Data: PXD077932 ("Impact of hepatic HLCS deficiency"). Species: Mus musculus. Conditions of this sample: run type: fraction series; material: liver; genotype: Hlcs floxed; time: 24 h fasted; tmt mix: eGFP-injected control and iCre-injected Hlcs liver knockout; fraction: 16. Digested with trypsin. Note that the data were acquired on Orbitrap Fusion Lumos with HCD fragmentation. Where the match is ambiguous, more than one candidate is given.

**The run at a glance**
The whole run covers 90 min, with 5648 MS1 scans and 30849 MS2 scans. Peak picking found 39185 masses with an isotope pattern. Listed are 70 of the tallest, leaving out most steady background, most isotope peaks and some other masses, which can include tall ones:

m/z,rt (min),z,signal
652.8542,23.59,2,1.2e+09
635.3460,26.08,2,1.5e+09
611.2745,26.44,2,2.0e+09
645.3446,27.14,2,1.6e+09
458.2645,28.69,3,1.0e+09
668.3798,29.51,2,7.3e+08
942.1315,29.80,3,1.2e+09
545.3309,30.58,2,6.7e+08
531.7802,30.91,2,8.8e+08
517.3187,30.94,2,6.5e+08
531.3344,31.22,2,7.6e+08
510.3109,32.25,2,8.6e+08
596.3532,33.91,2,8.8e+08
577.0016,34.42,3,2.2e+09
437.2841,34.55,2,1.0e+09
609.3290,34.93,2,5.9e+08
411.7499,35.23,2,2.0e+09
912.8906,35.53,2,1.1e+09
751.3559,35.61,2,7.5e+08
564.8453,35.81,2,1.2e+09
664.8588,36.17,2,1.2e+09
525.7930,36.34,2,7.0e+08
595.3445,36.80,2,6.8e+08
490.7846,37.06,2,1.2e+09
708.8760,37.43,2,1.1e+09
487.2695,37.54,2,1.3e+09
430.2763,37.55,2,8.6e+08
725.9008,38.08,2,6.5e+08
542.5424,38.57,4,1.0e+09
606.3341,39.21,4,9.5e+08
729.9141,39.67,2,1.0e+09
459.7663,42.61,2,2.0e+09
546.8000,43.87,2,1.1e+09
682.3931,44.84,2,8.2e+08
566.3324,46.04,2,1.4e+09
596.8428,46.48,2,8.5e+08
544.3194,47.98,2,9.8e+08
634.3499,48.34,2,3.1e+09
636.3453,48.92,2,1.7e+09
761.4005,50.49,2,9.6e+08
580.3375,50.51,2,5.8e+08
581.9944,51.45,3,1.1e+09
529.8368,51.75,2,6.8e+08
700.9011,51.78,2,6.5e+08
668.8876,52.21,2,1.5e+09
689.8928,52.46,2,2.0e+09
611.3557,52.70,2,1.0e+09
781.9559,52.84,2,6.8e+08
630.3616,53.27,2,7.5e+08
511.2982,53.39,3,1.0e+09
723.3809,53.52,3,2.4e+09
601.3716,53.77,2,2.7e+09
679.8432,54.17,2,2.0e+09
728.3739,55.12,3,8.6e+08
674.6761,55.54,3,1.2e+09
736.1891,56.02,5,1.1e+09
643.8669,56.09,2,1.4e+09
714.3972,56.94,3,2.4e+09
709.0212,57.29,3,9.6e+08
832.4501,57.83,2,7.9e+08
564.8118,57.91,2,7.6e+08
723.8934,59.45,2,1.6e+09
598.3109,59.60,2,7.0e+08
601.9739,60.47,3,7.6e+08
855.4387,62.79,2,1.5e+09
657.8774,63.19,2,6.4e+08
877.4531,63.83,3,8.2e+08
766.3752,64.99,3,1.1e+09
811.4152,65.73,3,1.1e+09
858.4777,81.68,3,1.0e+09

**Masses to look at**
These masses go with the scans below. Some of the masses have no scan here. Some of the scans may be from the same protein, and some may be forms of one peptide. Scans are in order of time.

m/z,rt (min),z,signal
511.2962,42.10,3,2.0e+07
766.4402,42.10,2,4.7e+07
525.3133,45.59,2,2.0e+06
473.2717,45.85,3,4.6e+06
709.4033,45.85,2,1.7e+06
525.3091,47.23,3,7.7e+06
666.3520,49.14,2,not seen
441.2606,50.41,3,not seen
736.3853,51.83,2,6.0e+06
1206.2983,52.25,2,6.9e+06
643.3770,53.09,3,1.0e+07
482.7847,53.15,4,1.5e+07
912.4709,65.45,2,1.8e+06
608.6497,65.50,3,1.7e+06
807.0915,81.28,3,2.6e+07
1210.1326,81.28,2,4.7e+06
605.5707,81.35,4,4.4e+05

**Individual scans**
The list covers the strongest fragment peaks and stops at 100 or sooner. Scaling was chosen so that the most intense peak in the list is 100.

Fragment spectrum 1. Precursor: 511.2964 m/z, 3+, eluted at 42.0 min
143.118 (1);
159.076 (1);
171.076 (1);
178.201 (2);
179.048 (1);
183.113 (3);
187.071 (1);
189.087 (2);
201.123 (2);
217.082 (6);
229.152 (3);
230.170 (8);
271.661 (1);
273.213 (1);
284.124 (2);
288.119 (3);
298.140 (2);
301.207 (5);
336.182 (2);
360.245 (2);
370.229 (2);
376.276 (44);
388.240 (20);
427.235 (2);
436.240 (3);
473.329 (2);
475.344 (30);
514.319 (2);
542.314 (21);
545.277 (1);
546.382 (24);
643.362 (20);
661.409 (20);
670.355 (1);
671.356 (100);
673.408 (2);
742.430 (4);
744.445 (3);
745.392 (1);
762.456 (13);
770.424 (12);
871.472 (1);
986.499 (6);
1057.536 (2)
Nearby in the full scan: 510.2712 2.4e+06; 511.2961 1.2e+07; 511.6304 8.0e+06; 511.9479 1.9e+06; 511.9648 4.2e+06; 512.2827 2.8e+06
Proposed sequence: (+229.16)-ASPGEVTDAVK(+229.16)
Confidence: 99%
From: 1,5-anhydro-D-fructose reductase (Akr1e2, Q9DCT1)
Fragment matches: int. GE-CO 159.08 | int. VT-H2O 183.11 | int. GE 187.07 | int. TD-CO 189.09 | int. VT 201.12 | int. TD 217.08 | whole tag 230.17 | a1 273.21 | int. PGE 284.12 | int. TDA 288.12 | b1 301.21 | a2 360.25 | b2-H2O 370.23 | y1 376.28 | b2 388.24 | y2 475.34 | a4 514.32 | b4 542.31 | y3 546.38 | a5 643.36 | y4 661.41 | b5 671.36 | a6 742.43 | y5-H2O 744.45 | y5 762.46 | b6 770.42 | b7 871.47 | b8 986.50 | b9 1057.54

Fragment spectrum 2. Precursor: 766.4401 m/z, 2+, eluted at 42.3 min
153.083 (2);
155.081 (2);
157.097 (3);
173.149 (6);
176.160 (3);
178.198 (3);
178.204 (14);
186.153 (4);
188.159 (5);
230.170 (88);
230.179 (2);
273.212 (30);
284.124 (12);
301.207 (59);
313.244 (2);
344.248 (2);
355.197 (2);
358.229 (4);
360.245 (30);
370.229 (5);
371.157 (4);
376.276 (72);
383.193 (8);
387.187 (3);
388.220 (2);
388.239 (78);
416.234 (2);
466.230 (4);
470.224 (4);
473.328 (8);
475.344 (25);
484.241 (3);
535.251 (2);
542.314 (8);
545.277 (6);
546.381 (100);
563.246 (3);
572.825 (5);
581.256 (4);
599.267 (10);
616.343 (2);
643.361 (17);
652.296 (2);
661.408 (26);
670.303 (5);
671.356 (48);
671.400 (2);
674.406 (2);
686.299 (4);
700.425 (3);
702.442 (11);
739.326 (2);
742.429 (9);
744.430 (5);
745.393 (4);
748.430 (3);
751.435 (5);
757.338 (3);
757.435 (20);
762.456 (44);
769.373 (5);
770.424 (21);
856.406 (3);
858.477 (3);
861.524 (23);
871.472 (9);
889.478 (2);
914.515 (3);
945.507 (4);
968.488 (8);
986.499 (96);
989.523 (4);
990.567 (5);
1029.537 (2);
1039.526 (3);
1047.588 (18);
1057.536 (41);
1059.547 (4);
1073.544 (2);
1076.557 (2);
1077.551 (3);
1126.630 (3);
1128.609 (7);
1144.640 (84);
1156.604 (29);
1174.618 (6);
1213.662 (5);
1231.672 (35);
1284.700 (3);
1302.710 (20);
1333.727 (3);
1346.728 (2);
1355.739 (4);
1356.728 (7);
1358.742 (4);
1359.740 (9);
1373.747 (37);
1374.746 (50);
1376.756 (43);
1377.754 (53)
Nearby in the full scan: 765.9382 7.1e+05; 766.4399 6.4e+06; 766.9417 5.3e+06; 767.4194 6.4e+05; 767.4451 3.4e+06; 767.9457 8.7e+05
The same neutral mass as scan 1, in a different charge state and at about the same time. Shared peaks include that scan's b7, b8, b9, y1, y2, y3, y4 and y5.
Proposed sequence: (+229.16)-ASPGEVTDAVK(+229.16)
Confidence: 99%
From: 1,5-anhydro-D-fructose reductase (Akr1e2, Q9DCT1)
Fragment matches: int. PG 155.08 | whole tag 230.17 | a1 273.21 | int. PGE 284.12 | b1 301.21 | a2 360.25 | b2-H2O 370.23 | int. SPGE 371.16 | y1 376.28 | int. PGEV 383.19 | int. GEVT 387.19 | b2 388.24 | y2 475.34 | int. PGEVT 484.24 | b4 542.31 | y3 546.38 | y9^2 572.83 | int. PGEVTD 599.27 | y10^2 616.34 | a5 643.36 | y4 661.41 | b5 671.36 | a6 742.43 | precursor-H2O^2 757.44 | y5 762.46 | b6 770.42 | y6 861.52 | b7 871.47 | b8-H2O 968.49 | b8 986.50 | y7 990.57 | a9 1029.54 | b9-H2O 1039.53 | y8 1047.59 | b9 1057.54 | y9-H2O 1126.63 | a10 1128.61 | y9 1144.64 | b10 1156.60 | y10-H2O 1213.66 | y10 1231.67

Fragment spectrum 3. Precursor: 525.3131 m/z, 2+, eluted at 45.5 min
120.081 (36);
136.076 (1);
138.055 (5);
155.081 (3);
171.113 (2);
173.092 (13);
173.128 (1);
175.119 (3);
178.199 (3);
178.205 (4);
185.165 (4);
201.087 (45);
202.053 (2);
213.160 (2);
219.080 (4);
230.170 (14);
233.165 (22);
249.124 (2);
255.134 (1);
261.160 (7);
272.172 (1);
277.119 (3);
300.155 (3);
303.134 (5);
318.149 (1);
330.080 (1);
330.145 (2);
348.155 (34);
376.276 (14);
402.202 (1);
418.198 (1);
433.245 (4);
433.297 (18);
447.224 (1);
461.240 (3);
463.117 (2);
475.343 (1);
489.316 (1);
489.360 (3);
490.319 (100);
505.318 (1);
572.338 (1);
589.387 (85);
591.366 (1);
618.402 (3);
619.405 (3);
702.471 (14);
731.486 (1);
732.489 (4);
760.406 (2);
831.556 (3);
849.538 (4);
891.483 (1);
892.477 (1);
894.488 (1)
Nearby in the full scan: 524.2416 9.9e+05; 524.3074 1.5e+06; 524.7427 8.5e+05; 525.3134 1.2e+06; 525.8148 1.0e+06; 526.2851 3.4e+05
Proposed sequence: AEFIVGGK(+229.16)
Confidence: 99%
From: Casein kinase I isoform alpha (Csnk1a1, Q8BK63)
Fragment matches: imm(F) 120.08 | a2 173.09 | int. IV-CO 185.17 | b2 201.09 | int. IV 213.16 | whole tag 230.17 | int. FI-CO 233.17 | int. EF-CO 249.12 | int. FI 261.16 | int. EF 277.12 | b3-H2O 330.15 | b3 348.16 | y1 376.28 | a4 433.25 | y2 433.30 | b4 461.24 | y3 490.32 | y4 589.39 | y5 702.47 | y6 849.54

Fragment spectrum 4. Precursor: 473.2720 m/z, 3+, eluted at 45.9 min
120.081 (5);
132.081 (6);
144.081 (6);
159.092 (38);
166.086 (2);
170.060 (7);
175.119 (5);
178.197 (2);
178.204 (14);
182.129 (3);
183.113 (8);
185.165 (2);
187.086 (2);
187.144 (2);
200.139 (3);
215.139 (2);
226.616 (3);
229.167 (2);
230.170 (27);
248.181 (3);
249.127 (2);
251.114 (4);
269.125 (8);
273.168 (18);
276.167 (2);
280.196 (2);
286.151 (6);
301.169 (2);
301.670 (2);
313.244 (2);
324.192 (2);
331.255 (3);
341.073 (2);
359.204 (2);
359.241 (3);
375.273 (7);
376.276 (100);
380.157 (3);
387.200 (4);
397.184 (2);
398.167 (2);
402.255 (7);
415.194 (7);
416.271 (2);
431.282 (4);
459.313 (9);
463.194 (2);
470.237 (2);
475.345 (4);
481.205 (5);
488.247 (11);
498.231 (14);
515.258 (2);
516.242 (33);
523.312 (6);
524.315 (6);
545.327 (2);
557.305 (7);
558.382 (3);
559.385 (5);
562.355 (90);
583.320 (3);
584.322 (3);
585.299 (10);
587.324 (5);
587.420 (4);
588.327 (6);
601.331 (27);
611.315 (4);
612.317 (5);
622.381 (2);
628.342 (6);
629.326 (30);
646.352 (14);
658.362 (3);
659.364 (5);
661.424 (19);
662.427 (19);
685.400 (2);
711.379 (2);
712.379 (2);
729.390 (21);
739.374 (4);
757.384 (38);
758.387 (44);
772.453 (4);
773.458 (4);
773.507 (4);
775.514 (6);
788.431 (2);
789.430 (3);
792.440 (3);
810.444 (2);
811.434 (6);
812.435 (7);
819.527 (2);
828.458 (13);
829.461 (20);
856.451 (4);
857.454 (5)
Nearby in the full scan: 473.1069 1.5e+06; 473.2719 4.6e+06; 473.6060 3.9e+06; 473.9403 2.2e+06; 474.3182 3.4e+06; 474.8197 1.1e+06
Proposed sequence: ERETLQVWK(+229.16)
Confidence: 99%
From: N-acylglucosamine 2-epimerase (Renbp, A0A8Z1SL50)
Fragment matches: imm(W) 159.09 | int. TL-CO 187.14 | int. TL 215.14 | whole tag 230.17 | b2-NH3 269.13 | y2-NH3^2 273.17 | b2 286.15 | y1 376.28 | a3 387.20 | b3-H2O 397.18 | b3-NH3 398.17 | b3 415.19 | a4 488.25 | b4-H2O 498.23 | b4 516.24 | y2-NH3 545.33 | y2 562.36 | a5 601.33 | b5-H2O 611.32 | b5 629.33 | y3 661.42 | a6 729.39 | b6-H2O 739.37 | b6 757.38 | y4-NH3 772.45 | a7 828.46 | b7 856.45

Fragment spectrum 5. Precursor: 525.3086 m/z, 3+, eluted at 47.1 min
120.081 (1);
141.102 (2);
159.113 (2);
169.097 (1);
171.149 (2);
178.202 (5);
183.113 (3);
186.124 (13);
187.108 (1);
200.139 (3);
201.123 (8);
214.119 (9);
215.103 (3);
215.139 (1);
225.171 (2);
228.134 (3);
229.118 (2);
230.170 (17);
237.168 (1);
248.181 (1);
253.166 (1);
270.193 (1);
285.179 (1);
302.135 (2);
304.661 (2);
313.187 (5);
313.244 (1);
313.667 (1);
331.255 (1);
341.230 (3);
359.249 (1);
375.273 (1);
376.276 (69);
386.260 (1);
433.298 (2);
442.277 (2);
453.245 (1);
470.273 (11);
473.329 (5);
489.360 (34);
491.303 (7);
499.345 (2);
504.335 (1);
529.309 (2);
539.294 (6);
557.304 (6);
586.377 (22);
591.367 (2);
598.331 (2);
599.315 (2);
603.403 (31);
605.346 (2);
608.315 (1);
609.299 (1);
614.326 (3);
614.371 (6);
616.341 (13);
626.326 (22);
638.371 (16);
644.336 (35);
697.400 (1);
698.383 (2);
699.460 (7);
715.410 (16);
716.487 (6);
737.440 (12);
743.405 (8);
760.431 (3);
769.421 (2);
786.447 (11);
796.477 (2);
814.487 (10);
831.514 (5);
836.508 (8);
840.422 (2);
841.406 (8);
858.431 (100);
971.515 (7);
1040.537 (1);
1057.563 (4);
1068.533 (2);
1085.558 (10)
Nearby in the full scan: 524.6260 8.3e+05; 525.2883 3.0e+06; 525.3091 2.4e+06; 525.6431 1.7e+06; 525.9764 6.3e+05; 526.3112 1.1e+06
Proposed sequence: RLAESSVDLNLK(+229.16)
Confidence: 99%
From: Ubiquitin-like modifier-activating enzyme ATG7 (Atg7, Q9D906)
Fragment matches: int. SV-CO 159.11 | int. SV-H2O 169.10 | int. SV 187.11 | int. LN-CO 200.14 | int. DL-CO 201.12 | int. VD 215.10 | int. LN 228.13 | int. DL 229.12 | whole tag 230.17 | b2-NH3 253.17 | b2 270.19 | int. SVD 302.14 | b6-H2O^2 313.67 | b3 341.23 | y1-NH3 359.25 | y1 376.28 | a4 442.28 | b4-NH3 453.25 | b4 470.27 | y2 489.36 | a5 529.31 | b5-H2O 539.29 | b5 557.30 | y3-NH3 586.38 | y3 603.40 | a6 616.34 | b6-H2O 626.33 | b6 644.34 | y4-NH3 699.46 | a7 715.41 | y4 716.49 | b7 743.41 | y5-NH3 814.49 | y5 831.51 | b8-H2O 840.42 | b8-NH3 841.41 | b8 858.43 | b9 971.52 | a10 1057.56 | b10-NH3 1068.53 | b10 1085.56

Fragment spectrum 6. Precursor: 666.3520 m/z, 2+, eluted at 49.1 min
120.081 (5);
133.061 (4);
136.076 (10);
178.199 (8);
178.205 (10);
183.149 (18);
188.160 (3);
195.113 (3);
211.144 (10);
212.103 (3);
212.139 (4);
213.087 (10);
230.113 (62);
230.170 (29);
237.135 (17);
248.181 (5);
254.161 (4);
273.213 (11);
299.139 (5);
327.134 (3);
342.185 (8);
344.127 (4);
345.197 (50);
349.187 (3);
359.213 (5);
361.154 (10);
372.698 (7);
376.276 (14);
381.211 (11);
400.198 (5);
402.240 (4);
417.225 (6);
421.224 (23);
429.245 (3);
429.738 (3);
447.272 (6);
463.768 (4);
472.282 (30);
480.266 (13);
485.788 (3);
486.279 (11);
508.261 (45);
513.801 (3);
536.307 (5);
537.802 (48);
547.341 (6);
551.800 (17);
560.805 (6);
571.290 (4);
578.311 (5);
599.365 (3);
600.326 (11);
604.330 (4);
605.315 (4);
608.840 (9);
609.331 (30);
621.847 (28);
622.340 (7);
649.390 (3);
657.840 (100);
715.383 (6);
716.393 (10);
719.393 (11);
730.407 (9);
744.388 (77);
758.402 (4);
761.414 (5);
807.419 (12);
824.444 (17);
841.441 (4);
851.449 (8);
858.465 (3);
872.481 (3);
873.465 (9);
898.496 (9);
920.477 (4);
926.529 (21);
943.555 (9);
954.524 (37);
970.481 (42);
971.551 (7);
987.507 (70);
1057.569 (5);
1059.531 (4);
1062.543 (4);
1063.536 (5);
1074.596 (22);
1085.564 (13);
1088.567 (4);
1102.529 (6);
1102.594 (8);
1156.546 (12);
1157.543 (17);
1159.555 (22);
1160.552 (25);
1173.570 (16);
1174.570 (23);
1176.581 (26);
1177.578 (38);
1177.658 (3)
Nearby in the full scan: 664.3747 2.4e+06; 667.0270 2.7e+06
Proposed sequence: (+229.16)-DYPRPIMPN
Confidence: 99%
From: UDP-glucuronosyltransferase 1A1 (Ugt1a1, Q63886) (or a close relative)
Fragment matches: y1 133.06 | imm(Y) 136.08 | int. PI-CO 183.15 | int. PI 211.14 | y2-H2O 212.10 | y2-NH3 213.09 | y2 230.11 | whole tag 230.17 | int. PR 254.16 | int. PIM 342.19 | y3-NH3 344.13 | b1 345.20 | y3 361.15 | b4-NH3^2 372.70 | b4^2 381.21 | int. YPR 417.23 | b5-NH3^2 421.22 | b5^2 429.74 | a2 480.27 | b6^2 486.28 | b2 508.26 | b7^2 551.80 | y5 571.29 | b8^2 600.33 | b3 605.32 | precursor-NH3^2 657.84 | b4-NH3 744.39 | b4 761.41 | y7-NH3 807.42 | y7 824.44 | b5-NH3 841.44 | b5 858.47 | a6 943.56 | b6-NH3 954.52 | y8-NH3 970.48 | b6 971.55 | y8 987.51 | a7 1074.60 | b7-NH3 1085.56 | b7 1102.59

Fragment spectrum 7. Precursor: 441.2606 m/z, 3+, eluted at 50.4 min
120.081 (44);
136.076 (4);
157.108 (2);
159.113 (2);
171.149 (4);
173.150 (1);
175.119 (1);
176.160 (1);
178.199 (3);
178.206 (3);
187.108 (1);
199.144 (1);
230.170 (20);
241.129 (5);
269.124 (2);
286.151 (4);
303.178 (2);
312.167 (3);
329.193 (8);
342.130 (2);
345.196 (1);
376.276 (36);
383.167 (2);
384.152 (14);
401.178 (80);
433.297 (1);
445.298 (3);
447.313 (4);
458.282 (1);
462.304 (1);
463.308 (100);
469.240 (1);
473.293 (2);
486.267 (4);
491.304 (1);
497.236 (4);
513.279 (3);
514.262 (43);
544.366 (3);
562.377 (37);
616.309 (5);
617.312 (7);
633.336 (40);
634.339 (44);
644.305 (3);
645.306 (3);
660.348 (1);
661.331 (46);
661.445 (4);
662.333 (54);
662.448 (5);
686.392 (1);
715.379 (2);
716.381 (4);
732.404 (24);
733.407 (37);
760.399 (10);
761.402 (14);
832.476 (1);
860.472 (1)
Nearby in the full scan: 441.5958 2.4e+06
Proposed sequence: REDLFVVSK(+229.16)
Confidence: 99%
From: 1,5-anhydro-D-fructose reductase (Akr1e2, Q9DCT1)
Fragment matches: imm(F) 120.08 | int. VS-CO 159.11 | int. VV-CO 171.15 | int. VS 187.11 | int. VV 199.14 | whole tag 230.17 | b2-NH3 269.12 | b2 286.15 | y1 376.28 | b3-H2O 383.17 | b3-NH3 384.15 | b3 401.18 | y2-H2O 445.30 | y2 463.31 | a4 486.27 | b4-NH3 497.24 | b4 514.26 | y3-H2O 544.37 | y3 562.38 | a5 633.34 | b5-NH3 644.31 | b5 661.33 | y4 661.45 | a6 732.40 | b6 760.40

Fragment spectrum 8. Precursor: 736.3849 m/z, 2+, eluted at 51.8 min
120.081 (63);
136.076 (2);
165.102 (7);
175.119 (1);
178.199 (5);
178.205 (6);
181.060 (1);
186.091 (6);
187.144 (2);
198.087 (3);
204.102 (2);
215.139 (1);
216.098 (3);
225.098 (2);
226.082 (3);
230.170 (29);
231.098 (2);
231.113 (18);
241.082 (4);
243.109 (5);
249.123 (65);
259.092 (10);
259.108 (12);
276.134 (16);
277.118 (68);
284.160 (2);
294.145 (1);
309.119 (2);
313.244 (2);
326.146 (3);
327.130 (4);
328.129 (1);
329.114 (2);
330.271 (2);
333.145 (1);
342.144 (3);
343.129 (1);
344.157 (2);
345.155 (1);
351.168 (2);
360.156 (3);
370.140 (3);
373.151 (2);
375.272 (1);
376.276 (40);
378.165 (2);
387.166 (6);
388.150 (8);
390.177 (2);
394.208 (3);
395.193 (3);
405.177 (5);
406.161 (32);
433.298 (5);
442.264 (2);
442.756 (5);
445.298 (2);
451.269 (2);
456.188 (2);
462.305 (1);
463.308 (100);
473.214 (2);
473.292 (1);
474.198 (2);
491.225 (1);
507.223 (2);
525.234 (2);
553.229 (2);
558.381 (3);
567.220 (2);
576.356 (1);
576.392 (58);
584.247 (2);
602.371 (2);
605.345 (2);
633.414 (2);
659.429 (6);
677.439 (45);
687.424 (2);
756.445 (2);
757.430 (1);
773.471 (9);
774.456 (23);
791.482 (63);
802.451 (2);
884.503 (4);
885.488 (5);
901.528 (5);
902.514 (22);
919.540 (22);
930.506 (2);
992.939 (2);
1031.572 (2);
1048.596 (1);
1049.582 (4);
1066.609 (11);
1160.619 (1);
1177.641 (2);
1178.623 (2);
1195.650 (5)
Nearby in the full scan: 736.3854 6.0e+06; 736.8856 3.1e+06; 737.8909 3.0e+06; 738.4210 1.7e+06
Proposed sequence: FEEFQNTLSK(+229.16)
Confidence: 99%
From: Alpha-taxilin (Txlna, Q6PAM1)
Fragment matches: imm(F) 120.08 | int. TL-CO 187.14 | int. NT-H2O 198.09 | int. TL 215.14 | int. NT 216.10 | whole tag 230.17 | int. EE-CO 231.10 | int. EE-H2O 241.08 | int. QN 243.11 | a2 249.12 | int. EE 259.09 | b2-H2O 259.11 | int. FQ 276.13 | b2 277.12 | int. QNT-H2O 326.15 | int. QNT 344.16 | y1 376.28 | a3 378.17 | int. EFQ-H2O 387.17 | b3-H2O 388.15 | int. FQN 390.18 | int. EFQ 405.18 | b3 406.16 | y2-H2O 445.30 | y6-H2O^2 451.27 | y2 463.31 | int. FQNT 491.23 | a4 525.23 | b4 553.23 | y3-H2O 558.38 | y3 576.39 | y4-H2O 659.43 | y4 677.44 | y5-H2O 773.47 | y5-NH3 774.46 | y5 791.48 | y6-H2O 901.53 | y6-NH3 902.51 | y6 919.54 | y7-H2O 1048.60 | y7-NH3 1049.58 | y7 1066.61 | y8-H2O 1177.64 | y8-NH3 1178.62 | y8 1195.65

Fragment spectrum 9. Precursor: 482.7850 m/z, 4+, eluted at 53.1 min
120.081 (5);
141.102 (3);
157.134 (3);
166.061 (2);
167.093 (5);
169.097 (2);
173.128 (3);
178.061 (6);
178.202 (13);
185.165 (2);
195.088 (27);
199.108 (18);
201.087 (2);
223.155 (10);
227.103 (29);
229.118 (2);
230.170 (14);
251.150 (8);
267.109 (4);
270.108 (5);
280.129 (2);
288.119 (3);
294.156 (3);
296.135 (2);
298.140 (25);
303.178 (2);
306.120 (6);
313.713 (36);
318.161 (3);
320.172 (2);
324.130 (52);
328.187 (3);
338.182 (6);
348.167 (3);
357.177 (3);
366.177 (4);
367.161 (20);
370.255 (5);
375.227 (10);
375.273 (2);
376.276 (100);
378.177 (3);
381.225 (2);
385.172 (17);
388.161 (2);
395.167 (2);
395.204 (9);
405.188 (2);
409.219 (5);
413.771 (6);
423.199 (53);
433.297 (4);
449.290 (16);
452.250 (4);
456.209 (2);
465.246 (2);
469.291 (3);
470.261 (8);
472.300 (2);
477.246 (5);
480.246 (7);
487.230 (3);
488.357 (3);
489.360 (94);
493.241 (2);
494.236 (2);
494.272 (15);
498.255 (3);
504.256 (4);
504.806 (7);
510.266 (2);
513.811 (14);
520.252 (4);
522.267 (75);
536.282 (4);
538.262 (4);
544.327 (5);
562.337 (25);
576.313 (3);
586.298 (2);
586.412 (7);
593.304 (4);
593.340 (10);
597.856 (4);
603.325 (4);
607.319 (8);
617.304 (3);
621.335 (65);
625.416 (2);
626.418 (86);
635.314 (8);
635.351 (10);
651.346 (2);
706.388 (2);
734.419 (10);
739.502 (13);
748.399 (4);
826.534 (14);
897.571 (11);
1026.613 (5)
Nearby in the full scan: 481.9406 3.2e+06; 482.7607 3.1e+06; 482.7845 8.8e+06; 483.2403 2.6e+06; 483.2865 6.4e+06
Proposed sequence: GHEVVVIAPEASIHIK(+229.16)
Confidence: 99%
From: UDP-glucuronosyltransferase 1A1 (Ugt1a1, Q63886)
Fragment matches: int. AP-CO 141.10 | a2 167.09 | int. AP 169.10 | b2 195.09 | int. PE-CO 199.11 | int. EA 201.09 | int. IH-CO 223.16 | int. PE 227.10 | int. EV 229.12 | whole tag 230.17 | int. IH 251.15 | int. HE 267.11 | int. EAS-H2O 270.11 | int. APE-H2O 280.13 | int. EAS 288.12 | a3 296.14 | int. APE 298.14 | b3-H2O 306.12 | y3^2 313.71 | int. SIH-H2O 320.17 | b3 324.13 | int. EVV 328.19 | int. SIH 338.18 | int. HEV-H2O 348.17 | int. HEV 366.18 | y4^2 370.26 | y8^3 375.23 | y1 376.28 | int. PEAS 385.17 | a4 395.20 | b4-H2O 405.19 | int. ASIH 409.22 | y5^2 413.77 | b4 423.20 | y6^2 449.29 | int. HEVV 465.25 | y2 489.36 | a5 494.27 | int. PEASI 498.26 | b5-H2O 504.26 | y7-H2O^2 504.81 | y7^2 513.81 | b5 522.27 | y8^2 562.34 | a6 593.34 | y9^2 597.86 | b6-H2O 603.33 | b6 621.34 | y3 626.42 | int. PEASIH 635.31 | b7 734.42 | y4 739.50 | y5 826.53 | y6 897.57 | y7 1026.61

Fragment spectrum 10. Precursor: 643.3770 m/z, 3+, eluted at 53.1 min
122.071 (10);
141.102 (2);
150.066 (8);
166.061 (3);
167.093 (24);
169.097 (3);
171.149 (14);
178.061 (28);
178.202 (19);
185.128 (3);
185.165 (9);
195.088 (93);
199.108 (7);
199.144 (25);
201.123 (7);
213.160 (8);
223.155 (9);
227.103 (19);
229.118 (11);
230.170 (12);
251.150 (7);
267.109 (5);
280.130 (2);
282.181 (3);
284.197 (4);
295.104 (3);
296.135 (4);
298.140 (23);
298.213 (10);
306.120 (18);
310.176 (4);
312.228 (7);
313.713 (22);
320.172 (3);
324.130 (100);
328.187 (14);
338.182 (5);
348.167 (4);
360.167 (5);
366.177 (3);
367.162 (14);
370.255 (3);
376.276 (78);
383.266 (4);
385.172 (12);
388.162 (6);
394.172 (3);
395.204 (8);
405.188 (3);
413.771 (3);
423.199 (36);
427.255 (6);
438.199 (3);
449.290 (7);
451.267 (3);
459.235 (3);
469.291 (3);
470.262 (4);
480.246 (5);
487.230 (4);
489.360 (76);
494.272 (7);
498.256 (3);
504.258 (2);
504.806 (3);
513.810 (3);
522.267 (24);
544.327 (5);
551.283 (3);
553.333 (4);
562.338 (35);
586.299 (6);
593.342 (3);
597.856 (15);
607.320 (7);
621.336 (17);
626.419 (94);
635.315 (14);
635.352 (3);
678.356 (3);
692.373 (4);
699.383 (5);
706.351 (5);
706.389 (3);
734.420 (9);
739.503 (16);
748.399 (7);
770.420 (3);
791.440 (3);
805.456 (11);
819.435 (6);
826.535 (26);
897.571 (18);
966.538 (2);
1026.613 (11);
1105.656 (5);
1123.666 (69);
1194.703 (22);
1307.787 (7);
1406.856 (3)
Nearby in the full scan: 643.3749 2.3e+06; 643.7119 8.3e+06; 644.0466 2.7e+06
The same neutral mass as scan 9, in a different charge state and at about the same time. The peaks in common include scan 9's y5, y5^2, y6, y6^2, y7, y7^2, y8^2 and y9^2.
Proposed sequence: GHEVVVIAPEASIHIK(+229.16)
Confidence: 99%
From: UDP-glucuronosyltransferase 1A1 (Ugt1a1, Q63886)
Fragment matches: int. AP-CO 141.10 | a2 167.09 | int. AP 169.10 | int. VV-CO 171.15 | int. IA 185.13 | int. VI-CO 185.17 | b2 195.09 | int. PE-CO 199.11 | int. VV 199.14 | int. SI 201.12 | int. VI 213.16 | int. IH-CO 223.16 | int. PE 227.10 | int. EV 229.12 | whole tag 230.17 | int. IH 251.15 | int. HE 267.11 | int. APE-H2O 280.13 | int. IAP 282.18 | int. VIA 284.20 | a3 296.14 | int. APE 298.14 | int. VVV 298.21 | b3-H2O 306.12 | int. EVV-H2O 310.18 | int. VVI 312.23 | y3^2 313.71 | int. SIH-H2O 320.17 | b3 324.13 | int. EVV 328.19 | int. SIH 338.18 | int. HEV-H2O 348.17 | int. HEV 366.18 | y4^2 370.26 | y1 376.28 | int. VVIA 383.27 | int. PEAS 385.17 | a4 395.20 | b4-H2O 405.19 | y5^2 413.77 | b4 423.20 | int. EVVV 427.26 | y6^2 449.29 | int. SIHI 451.27 | y2 489.36 | a5 494.27 | int. PEASI 498.26 | b5-H2O 504.26 | y7-H2O^2 504.81 | y7^2 513.81 | b5 522.27 | y8-H2O^2 553.33 | y8^2 562.34 | a6 593.34 | y9^2 597.86 | b6 621.34 | y3 626.42 | int. PEASIH 635.32 | b7 734.42 | y4 739.50 | b8 805.46 | y5 826.54 | y6 897.57 | y7 1026.61 | y8-H2O 1105.66 | y8 1123.67 | y9 1194.70 | y10 1307.79 | y11 1406.86

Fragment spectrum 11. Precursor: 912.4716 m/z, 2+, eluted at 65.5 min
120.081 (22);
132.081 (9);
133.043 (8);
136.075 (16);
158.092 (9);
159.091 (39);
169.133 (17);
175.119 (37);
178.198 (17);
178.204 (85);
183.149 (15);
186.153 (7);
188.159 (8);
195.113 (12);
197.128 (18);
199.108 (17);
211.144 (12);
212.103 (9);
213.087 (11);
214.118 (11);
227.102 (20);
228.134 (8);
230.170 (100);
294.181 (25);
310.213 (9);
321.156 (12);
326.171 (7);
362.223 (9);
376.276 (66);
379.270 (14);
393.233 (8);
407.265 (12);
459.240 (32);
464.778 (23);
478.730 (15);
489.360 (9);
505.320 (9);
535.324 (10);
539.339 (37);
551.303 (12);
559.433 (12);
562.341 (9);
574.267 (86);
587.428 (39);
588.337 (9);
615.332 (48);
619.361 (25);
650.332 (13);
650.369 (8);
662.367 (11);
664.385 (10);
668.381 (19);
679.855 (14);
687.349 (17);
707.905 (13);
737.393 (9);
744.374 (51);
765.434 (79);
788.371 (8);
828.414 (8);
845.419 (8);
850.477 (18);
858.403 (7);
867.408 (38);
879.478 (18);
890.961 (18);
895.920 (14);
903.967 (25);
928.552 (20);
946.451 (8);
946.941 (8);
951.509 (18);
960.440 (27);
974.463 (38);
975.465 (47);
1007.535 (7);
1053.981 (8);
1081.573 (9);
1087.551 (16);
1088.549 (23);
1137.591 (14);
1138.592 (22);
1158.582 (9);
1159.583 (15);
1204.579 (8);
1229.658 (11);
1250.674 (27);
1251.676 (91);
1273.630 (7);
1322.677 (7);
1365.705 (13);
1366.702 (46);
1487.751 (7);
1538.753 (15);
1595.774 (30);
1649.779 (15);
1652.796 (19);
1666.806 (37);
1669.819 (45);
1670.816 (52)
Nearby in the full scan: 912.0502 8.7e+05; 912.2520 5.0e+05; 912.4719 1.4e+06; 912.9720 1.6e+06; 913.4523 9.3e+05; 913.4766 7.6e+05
Proposed sequence: (+229.16)-GGDDLGTEIANTLYR
Confidence: 99%
From: Exosome complex exonuclease RRP42 (Exosc7, Q9D0M0)
Fragment matches: imm(Y) 136.08 | y1-NH3 158.09 | y1 175.12 | whole tag 230.17 | y2-NH3 321.16 | b3 459.24 | b4 574.27 | b5 687.35 | y6 737.39 | b6 744.37 | b7 845.42 | y7 850.48 | b8 974.46 | b8+i 975.47 | b9 1087.55 | y10 1137.59 | b10 1158.58 | y11 1250.67 | y12 1365.71

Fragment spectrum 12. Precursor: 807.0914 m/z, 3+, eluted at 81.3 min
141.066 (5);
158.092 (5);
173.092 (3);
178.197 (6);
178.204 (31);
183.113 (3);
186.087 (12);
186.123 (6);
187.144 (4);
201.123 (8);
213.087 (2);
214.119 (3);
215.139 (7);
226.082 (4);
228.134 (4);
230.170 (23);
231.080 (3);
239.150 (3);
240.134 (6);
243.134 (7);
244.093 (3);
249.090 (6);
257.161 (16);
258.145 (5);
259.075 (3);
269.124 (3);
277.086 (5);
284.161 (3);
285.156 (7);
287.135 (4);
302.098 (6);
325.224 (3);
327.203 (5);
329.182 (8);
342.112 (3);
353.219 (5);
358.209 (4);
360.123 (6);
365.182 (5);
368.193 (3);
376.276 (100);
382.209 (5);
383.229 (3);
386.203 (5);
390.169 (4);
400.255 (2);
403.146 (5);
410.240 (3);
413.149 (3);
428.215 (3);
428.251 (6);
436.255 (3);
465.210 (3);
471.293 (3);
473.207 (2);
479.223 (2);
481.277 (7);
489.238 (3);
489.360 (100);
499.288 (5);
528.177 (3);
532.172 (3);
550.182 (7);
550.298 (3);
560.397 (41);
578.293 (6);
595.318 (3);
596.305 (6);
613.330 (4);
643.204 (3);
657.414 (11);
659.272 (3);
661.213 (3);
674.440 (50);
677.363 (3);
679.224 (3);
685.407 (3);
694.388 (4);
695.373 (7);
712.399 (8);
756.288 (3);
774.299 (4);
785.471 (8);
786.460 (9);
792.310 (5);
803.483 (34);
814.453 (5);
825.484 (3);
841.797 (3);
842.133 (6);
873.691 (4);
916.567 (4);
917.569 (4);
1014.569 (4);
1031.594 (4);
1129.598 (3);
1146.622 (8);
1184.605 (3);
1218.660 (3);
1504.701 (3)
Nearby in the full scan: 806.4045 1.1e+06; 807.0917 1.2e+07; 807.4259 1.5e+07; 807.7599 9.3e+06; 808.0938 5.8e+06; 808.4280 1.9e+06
Proposed sequence: GAGVTLNVLEM(+15.99)TADDLENALK(+229.16)
Confidence: 99%
From: UDP-glucuronosyltransferase 1A1 (Ugt1a1, Q63886) (or a close relative)
Fragment matches: a3 158.09 | int. TA 173.09 | int. VT-H2O 183.11 | b3 186.09 | int. NV-CO 186.12 | int. TL-CO 187.14 | int. VT 201.12 | int. NV 214.12 | int. TL 215.14 | int. EN-H2O 226.08 | int. LN 228.13 | whole tag 230.17 | int. M(+15.99)T-H2O 231.08 | int. GVT-H2O 240.13 | int. LE 243.13 | int. EN 244.09 | int. M(+15.99)T 249.09 | a4 257.16 | int. GVT 258.15 | int. EM(+15.99)-H2O 259.08 | int. EM(+15.99) 277.09 | b4 285.16 | int. ADD 302.10 | int. LNV 327.20 | int. TLN 329.18 | a5 358.21 | b5-H2O 368.19 | y1 376.28 | b5 386.20 | int. LEM(+15.99) 390.17 | int. TADD 403.15 | int. LENA 428.22 | int. VTLN 428.25 | a6 471.29 | b6-H2O 481.28 | int. VLEM(+15.99) 489.24 | y2 489.36 | b6 499.29 | y3 560.40 | b7-H2O 595.32 | b7-NH3 596.31 | b7 613.33 | y4-NH3 657.41 | y4 674.44 | b8-H2O 694.39 | b8-NH3 695.37 | b8 712.40 | y5-H2O 785.47 | y5-NH3 786.46 | y5 803.48 | b9 825.48 | y6 916.57 | y6+i 917.57 | y7-NH3 1014.57 | y7 1031.59 | y8-NH3 1129.60 | y8 1146.62 | b12-H2O 1184.61

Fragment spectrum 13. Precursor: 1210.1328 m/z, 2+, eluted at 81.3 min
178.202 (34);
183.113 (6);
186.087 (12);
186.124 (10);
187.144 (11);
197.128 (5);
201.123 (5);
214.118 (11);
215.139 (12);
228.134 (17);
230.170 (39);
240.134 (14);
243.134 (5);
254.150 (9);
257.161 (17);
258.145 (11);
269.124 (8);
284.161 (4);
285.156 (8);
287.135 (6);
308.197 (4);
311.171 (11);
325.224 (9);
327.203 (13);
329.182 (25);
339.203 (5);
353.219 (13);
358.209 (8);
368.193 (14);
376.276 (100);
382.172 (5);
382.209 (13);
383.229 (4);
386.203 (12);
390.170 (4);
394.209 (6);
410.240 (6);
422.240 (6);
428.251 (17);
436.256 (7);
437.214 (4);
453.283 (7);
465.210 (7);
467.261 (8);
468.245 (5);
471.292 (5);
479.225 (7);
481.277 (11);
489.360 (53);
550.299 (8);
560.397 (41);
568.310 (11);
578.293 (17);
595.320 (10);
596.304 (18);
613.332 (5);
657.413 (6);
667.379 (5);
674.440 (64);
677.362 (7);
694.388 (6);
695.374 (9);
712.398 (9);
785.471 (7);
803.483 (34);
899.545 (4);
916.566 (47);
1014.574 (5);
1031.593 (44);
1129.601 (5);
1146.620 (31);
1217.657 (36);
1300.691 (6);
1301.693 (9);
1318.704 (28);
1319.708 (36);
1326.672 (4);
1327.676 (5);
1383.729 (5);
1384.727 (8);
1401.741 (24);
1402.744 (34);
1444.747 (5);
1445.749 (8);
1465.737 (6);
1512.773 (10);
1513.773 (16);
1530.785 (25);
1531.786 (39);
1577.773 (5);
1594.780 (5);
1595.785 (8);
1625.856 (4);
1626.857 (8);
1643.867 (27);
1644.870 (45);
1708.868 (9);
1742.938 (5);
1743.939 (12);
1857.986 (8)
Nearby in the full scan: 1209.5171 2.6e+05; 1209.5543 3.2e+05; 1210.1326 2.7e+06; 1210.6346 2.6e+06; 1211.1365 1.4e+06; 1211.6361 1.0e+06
The same neutral mass as scan 12, in a different charge state and at about the same time. The peaks in common include that scan's y1, y2, y3, y4, y5, y6, y7 and y8.
Proposed sequence: GAGVTLNVLEM(+15.99)TADDLENALK(+229.16)
Confidence: 99%
From: UDP-glucuronosyltransferase 1A1 (Ugt1a1, Q63886) (or a close relative)
Fragment matches: int. VT-H2O 183.11 | b3 186.09 | int. NV-CO 186.12 | int. TL-CO 187.14 | int. TL-H2O 197.13 | int. VT 201.12 | int. NV 214.12 | int. TL 215.14 | int. LN 228.13 | whole tag 230.17 | int. GVT-H2O 240.13 | int. LE 243.13 | a4 257.16 | int. GVT 258.15 | b4 285.16 | int. TLN-H2O 311.17 | int. LNV 327.20 | int. TLN 329.18 | a5 358.21 | b5-H2O 368.19 | y1 376.28 | b5 386.20 | int. LEM(+15.99) 390.17 | int. VTLN 428.25 | b6-H2O 481.28 | y2 489.36 | y3 560.40 | b7-H2O 595.32 | b7-NH3 596.30 | b7 613.33 | y4-NH3 657.41 | y4 674.44 | b8-H2O 694.39 | b8-NH3 695.37 | b8 712.40 | y5-H2O 785.47 | y5 803.48 | y6-NH3 899.55 | y6 916.57 | y7-NH3 1014.57 | y7 1031.59 | y8-NH3 1129.60 | y8 1146.62 | y9 1217.66 | y10-H2O 1300.69 | y10-H2O+i 1301.69 | y10 1318.70 | y10+i 1319.71 | y11-CH4SO 1401.74 | y11-CH4SO+i 1402.74 | y11 1465.74 | y12-CH4SO 1530.79 | y12-CH4SO+i 1531.79 | y12 1594.78 | y12+i 1595.79 | y13-CH4SO 1643.87 | y13-CH4SO+i 1644.87 | y14-CH4SO 1742.94

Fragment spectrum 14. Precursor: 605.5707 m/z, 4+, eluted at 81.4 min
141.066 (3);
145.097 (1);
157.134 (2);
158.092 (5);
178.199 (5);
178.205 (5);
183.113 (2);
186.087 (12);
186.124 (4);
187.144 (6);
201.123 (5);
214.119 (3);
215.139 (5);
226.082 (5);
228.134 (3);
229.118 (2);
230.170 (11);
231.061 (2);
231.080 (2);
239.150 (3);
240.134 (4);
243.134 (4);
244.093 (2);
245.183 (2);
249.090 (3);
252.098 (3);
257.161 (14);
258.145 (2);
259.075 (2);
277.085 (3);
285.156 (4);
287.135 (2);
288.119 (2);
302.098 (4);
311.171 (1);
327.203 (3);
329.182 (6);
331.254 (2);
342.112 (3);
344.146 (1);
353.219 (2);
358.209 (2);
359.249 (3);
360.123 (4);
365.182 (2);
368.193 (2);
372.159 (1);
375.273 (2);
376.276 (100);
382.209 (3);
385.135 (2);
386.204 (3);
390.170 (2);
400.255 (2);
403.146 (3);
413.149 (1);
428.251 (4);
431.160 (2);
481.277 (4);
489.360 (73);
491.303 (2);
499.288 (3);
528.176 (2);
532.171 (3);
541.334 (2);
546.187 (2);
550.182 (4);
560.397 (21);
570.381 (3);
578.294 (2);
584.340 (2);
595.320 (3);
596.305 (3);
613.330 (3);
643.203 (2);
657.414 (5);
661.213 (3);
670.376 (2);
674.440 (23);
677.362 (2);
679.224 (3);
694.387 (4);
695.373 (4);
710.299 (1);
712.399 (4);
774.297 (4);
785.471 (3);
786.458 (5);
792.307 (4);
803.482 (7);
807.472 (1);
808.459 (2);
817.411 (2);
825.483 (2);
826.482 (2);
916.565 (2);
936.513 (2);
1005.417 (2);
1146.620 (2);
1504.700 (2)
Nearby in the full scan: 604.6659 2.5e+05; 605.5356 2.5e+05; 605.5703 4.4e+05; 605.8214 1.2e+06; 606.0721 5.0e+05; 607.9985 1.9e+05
Same neutral mass as scan 12, in a different charge state and at about the same time. Recurring here: that scan's b9, y1, y2, y3, y4, y5, y6 and y8.
Proposed sequence: GAGVTLNVLEM(+15.99)TADDLENALK(+229.16)
Confidence: 99%
From: UDP-glucuronosyltransferase 1A1 (Ugt1a1, Q63886) (or a close relative)
Fragment matches: a3 158.09 | int. VT-H2O 183.11 | b3 186.09 | int. NV-CO 186.12 | int. TL-CO 187.14 | int. VT 201.12 | int. NV 214.12 | int. TL 215.14 | int. EN-H2O 226.08 | int. LN 228.13 | int. DL 229.12 | whole tag 230.17 | int. DD 231.06 | int. M(+15.99)T-H2O 231.08 | int. GVT-H2O 240.13 | int. LE 243.13 | int. EN 244.09 | y2^2 245.18 | int. M(+15.99)T 249.09 | a4 257.16 | int. GVT 258.15 | int. EM(+15.99)-H2O 259.08 | int. EM(+15.99) 277.09 | b4 285.16 | int. TAD 288.12 | int. ADD 302.10 | int. TLN-H2O 311.17 | int. LNV 327.20 | int. TLN 329.18 | int. DDL 344.15 | a5 358.21 | y1-NH3 359.25 | b5-H2O 368.19 | int. LEM(+15.99)-H2O 372.16 | y1 376.28 | b5 386.20 | int. LEM(+15.99) 390.17 | int. TADD 403.15 | int. VTLN 428.25 | b6-H2O 481.28 | y2 489.36 | b6 499.29 | y3 560.40 | b7-H2O 595.32 | b7-NH3 596.31 | b7 613.33 | y4-NH3 657.41 | y4 674.44 | b8-H2O 694.39 | b8-NH3 695.37 | b8 712.40 | y5-H2O 785.47 | y5-NH3 786.46 | y5 803.48 | b9-H2O 807.47 | b9-NH3 808.46 | b9 825.48 | b9+i 826.48 | y6 916.57 | b10-H2O 936.51 | y8 1146.62

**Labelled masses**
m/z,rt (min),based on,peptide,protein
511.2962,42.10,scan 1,(+229.16)-ASPGEVTDAVK(+229.16),Akr1e2
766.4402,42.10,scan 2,(+229.16)-ASPGEVTDAVK(+229.16),Akr1e2
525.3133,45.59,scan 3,AEFIVGGK(+229.16),Csnk1a1
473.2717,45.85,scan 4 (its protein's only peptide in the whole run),ERETLQVWK(+229.16),Renbp (rests on one peptide)
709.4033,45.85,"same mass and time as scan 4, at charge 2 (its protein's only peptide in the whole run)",ERETLQVWK(+229.16),Renbp (rests on one peptide)
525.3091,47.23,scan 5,RLAESSVDLNLK(+229.16),Atg7
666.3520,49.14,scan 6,(+229.16)-DYPRPIMPN,Ugt1a1 (or a close relative)
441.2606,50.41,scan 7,REDLFVVSK(+229.16),Akr1e2
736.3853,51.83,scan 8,FEEFQNTLSK(+229.16),Txlna
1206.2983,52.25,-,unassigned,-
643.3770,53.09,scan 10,GHEVVVIAPEASIHIK(+229.16),Ugt1a1
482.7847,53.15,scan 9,GHEVVVIAPEASIHIK(+229.16),Ugt1a1
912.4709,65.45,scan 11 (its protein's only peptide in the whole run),(+229.16)-GGDDLGTEIANTLYR,Exosc7 (rests on one peptide)
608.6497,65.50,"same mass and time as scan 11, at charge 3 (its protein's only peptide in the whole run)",(+229.16)-GGDDLGTEIANTLYR,Exosc7 (rests on one peptide)
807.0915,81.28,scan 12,GAGVTLNVLEM(+15.99)TADDLENALK(+229.16),Ugt1a1 (or a close relative)
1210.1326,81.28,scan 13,GAGVTLNVLEM(+15.99)TADDLENALK(+229.16),Ugt1a1 (or a close relative)
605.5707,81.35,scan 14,GAGVTLNVLEM(+15.99)TADDLENALK(+229.16),Ugt1a1 (or a close relative)

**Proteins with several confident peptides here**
- Scans 1, 2 and 7: 2 peptides of 1,5-anhydro-D-fructose reductase (Akr1e2, Q9DCT1). These scans cover residues 14-24 and 61-69 of its 301 residues.
- Scans 6, 9, 10, 12, 13 and 14: 3 peptides of UDP-glucuronosyltransferase 1A1 (Ugt1a1, Q63886). These scans cover residues 56-71, 265-273 and 410-430 of its 535 residues. 2 of the peptides could also come from a close relative.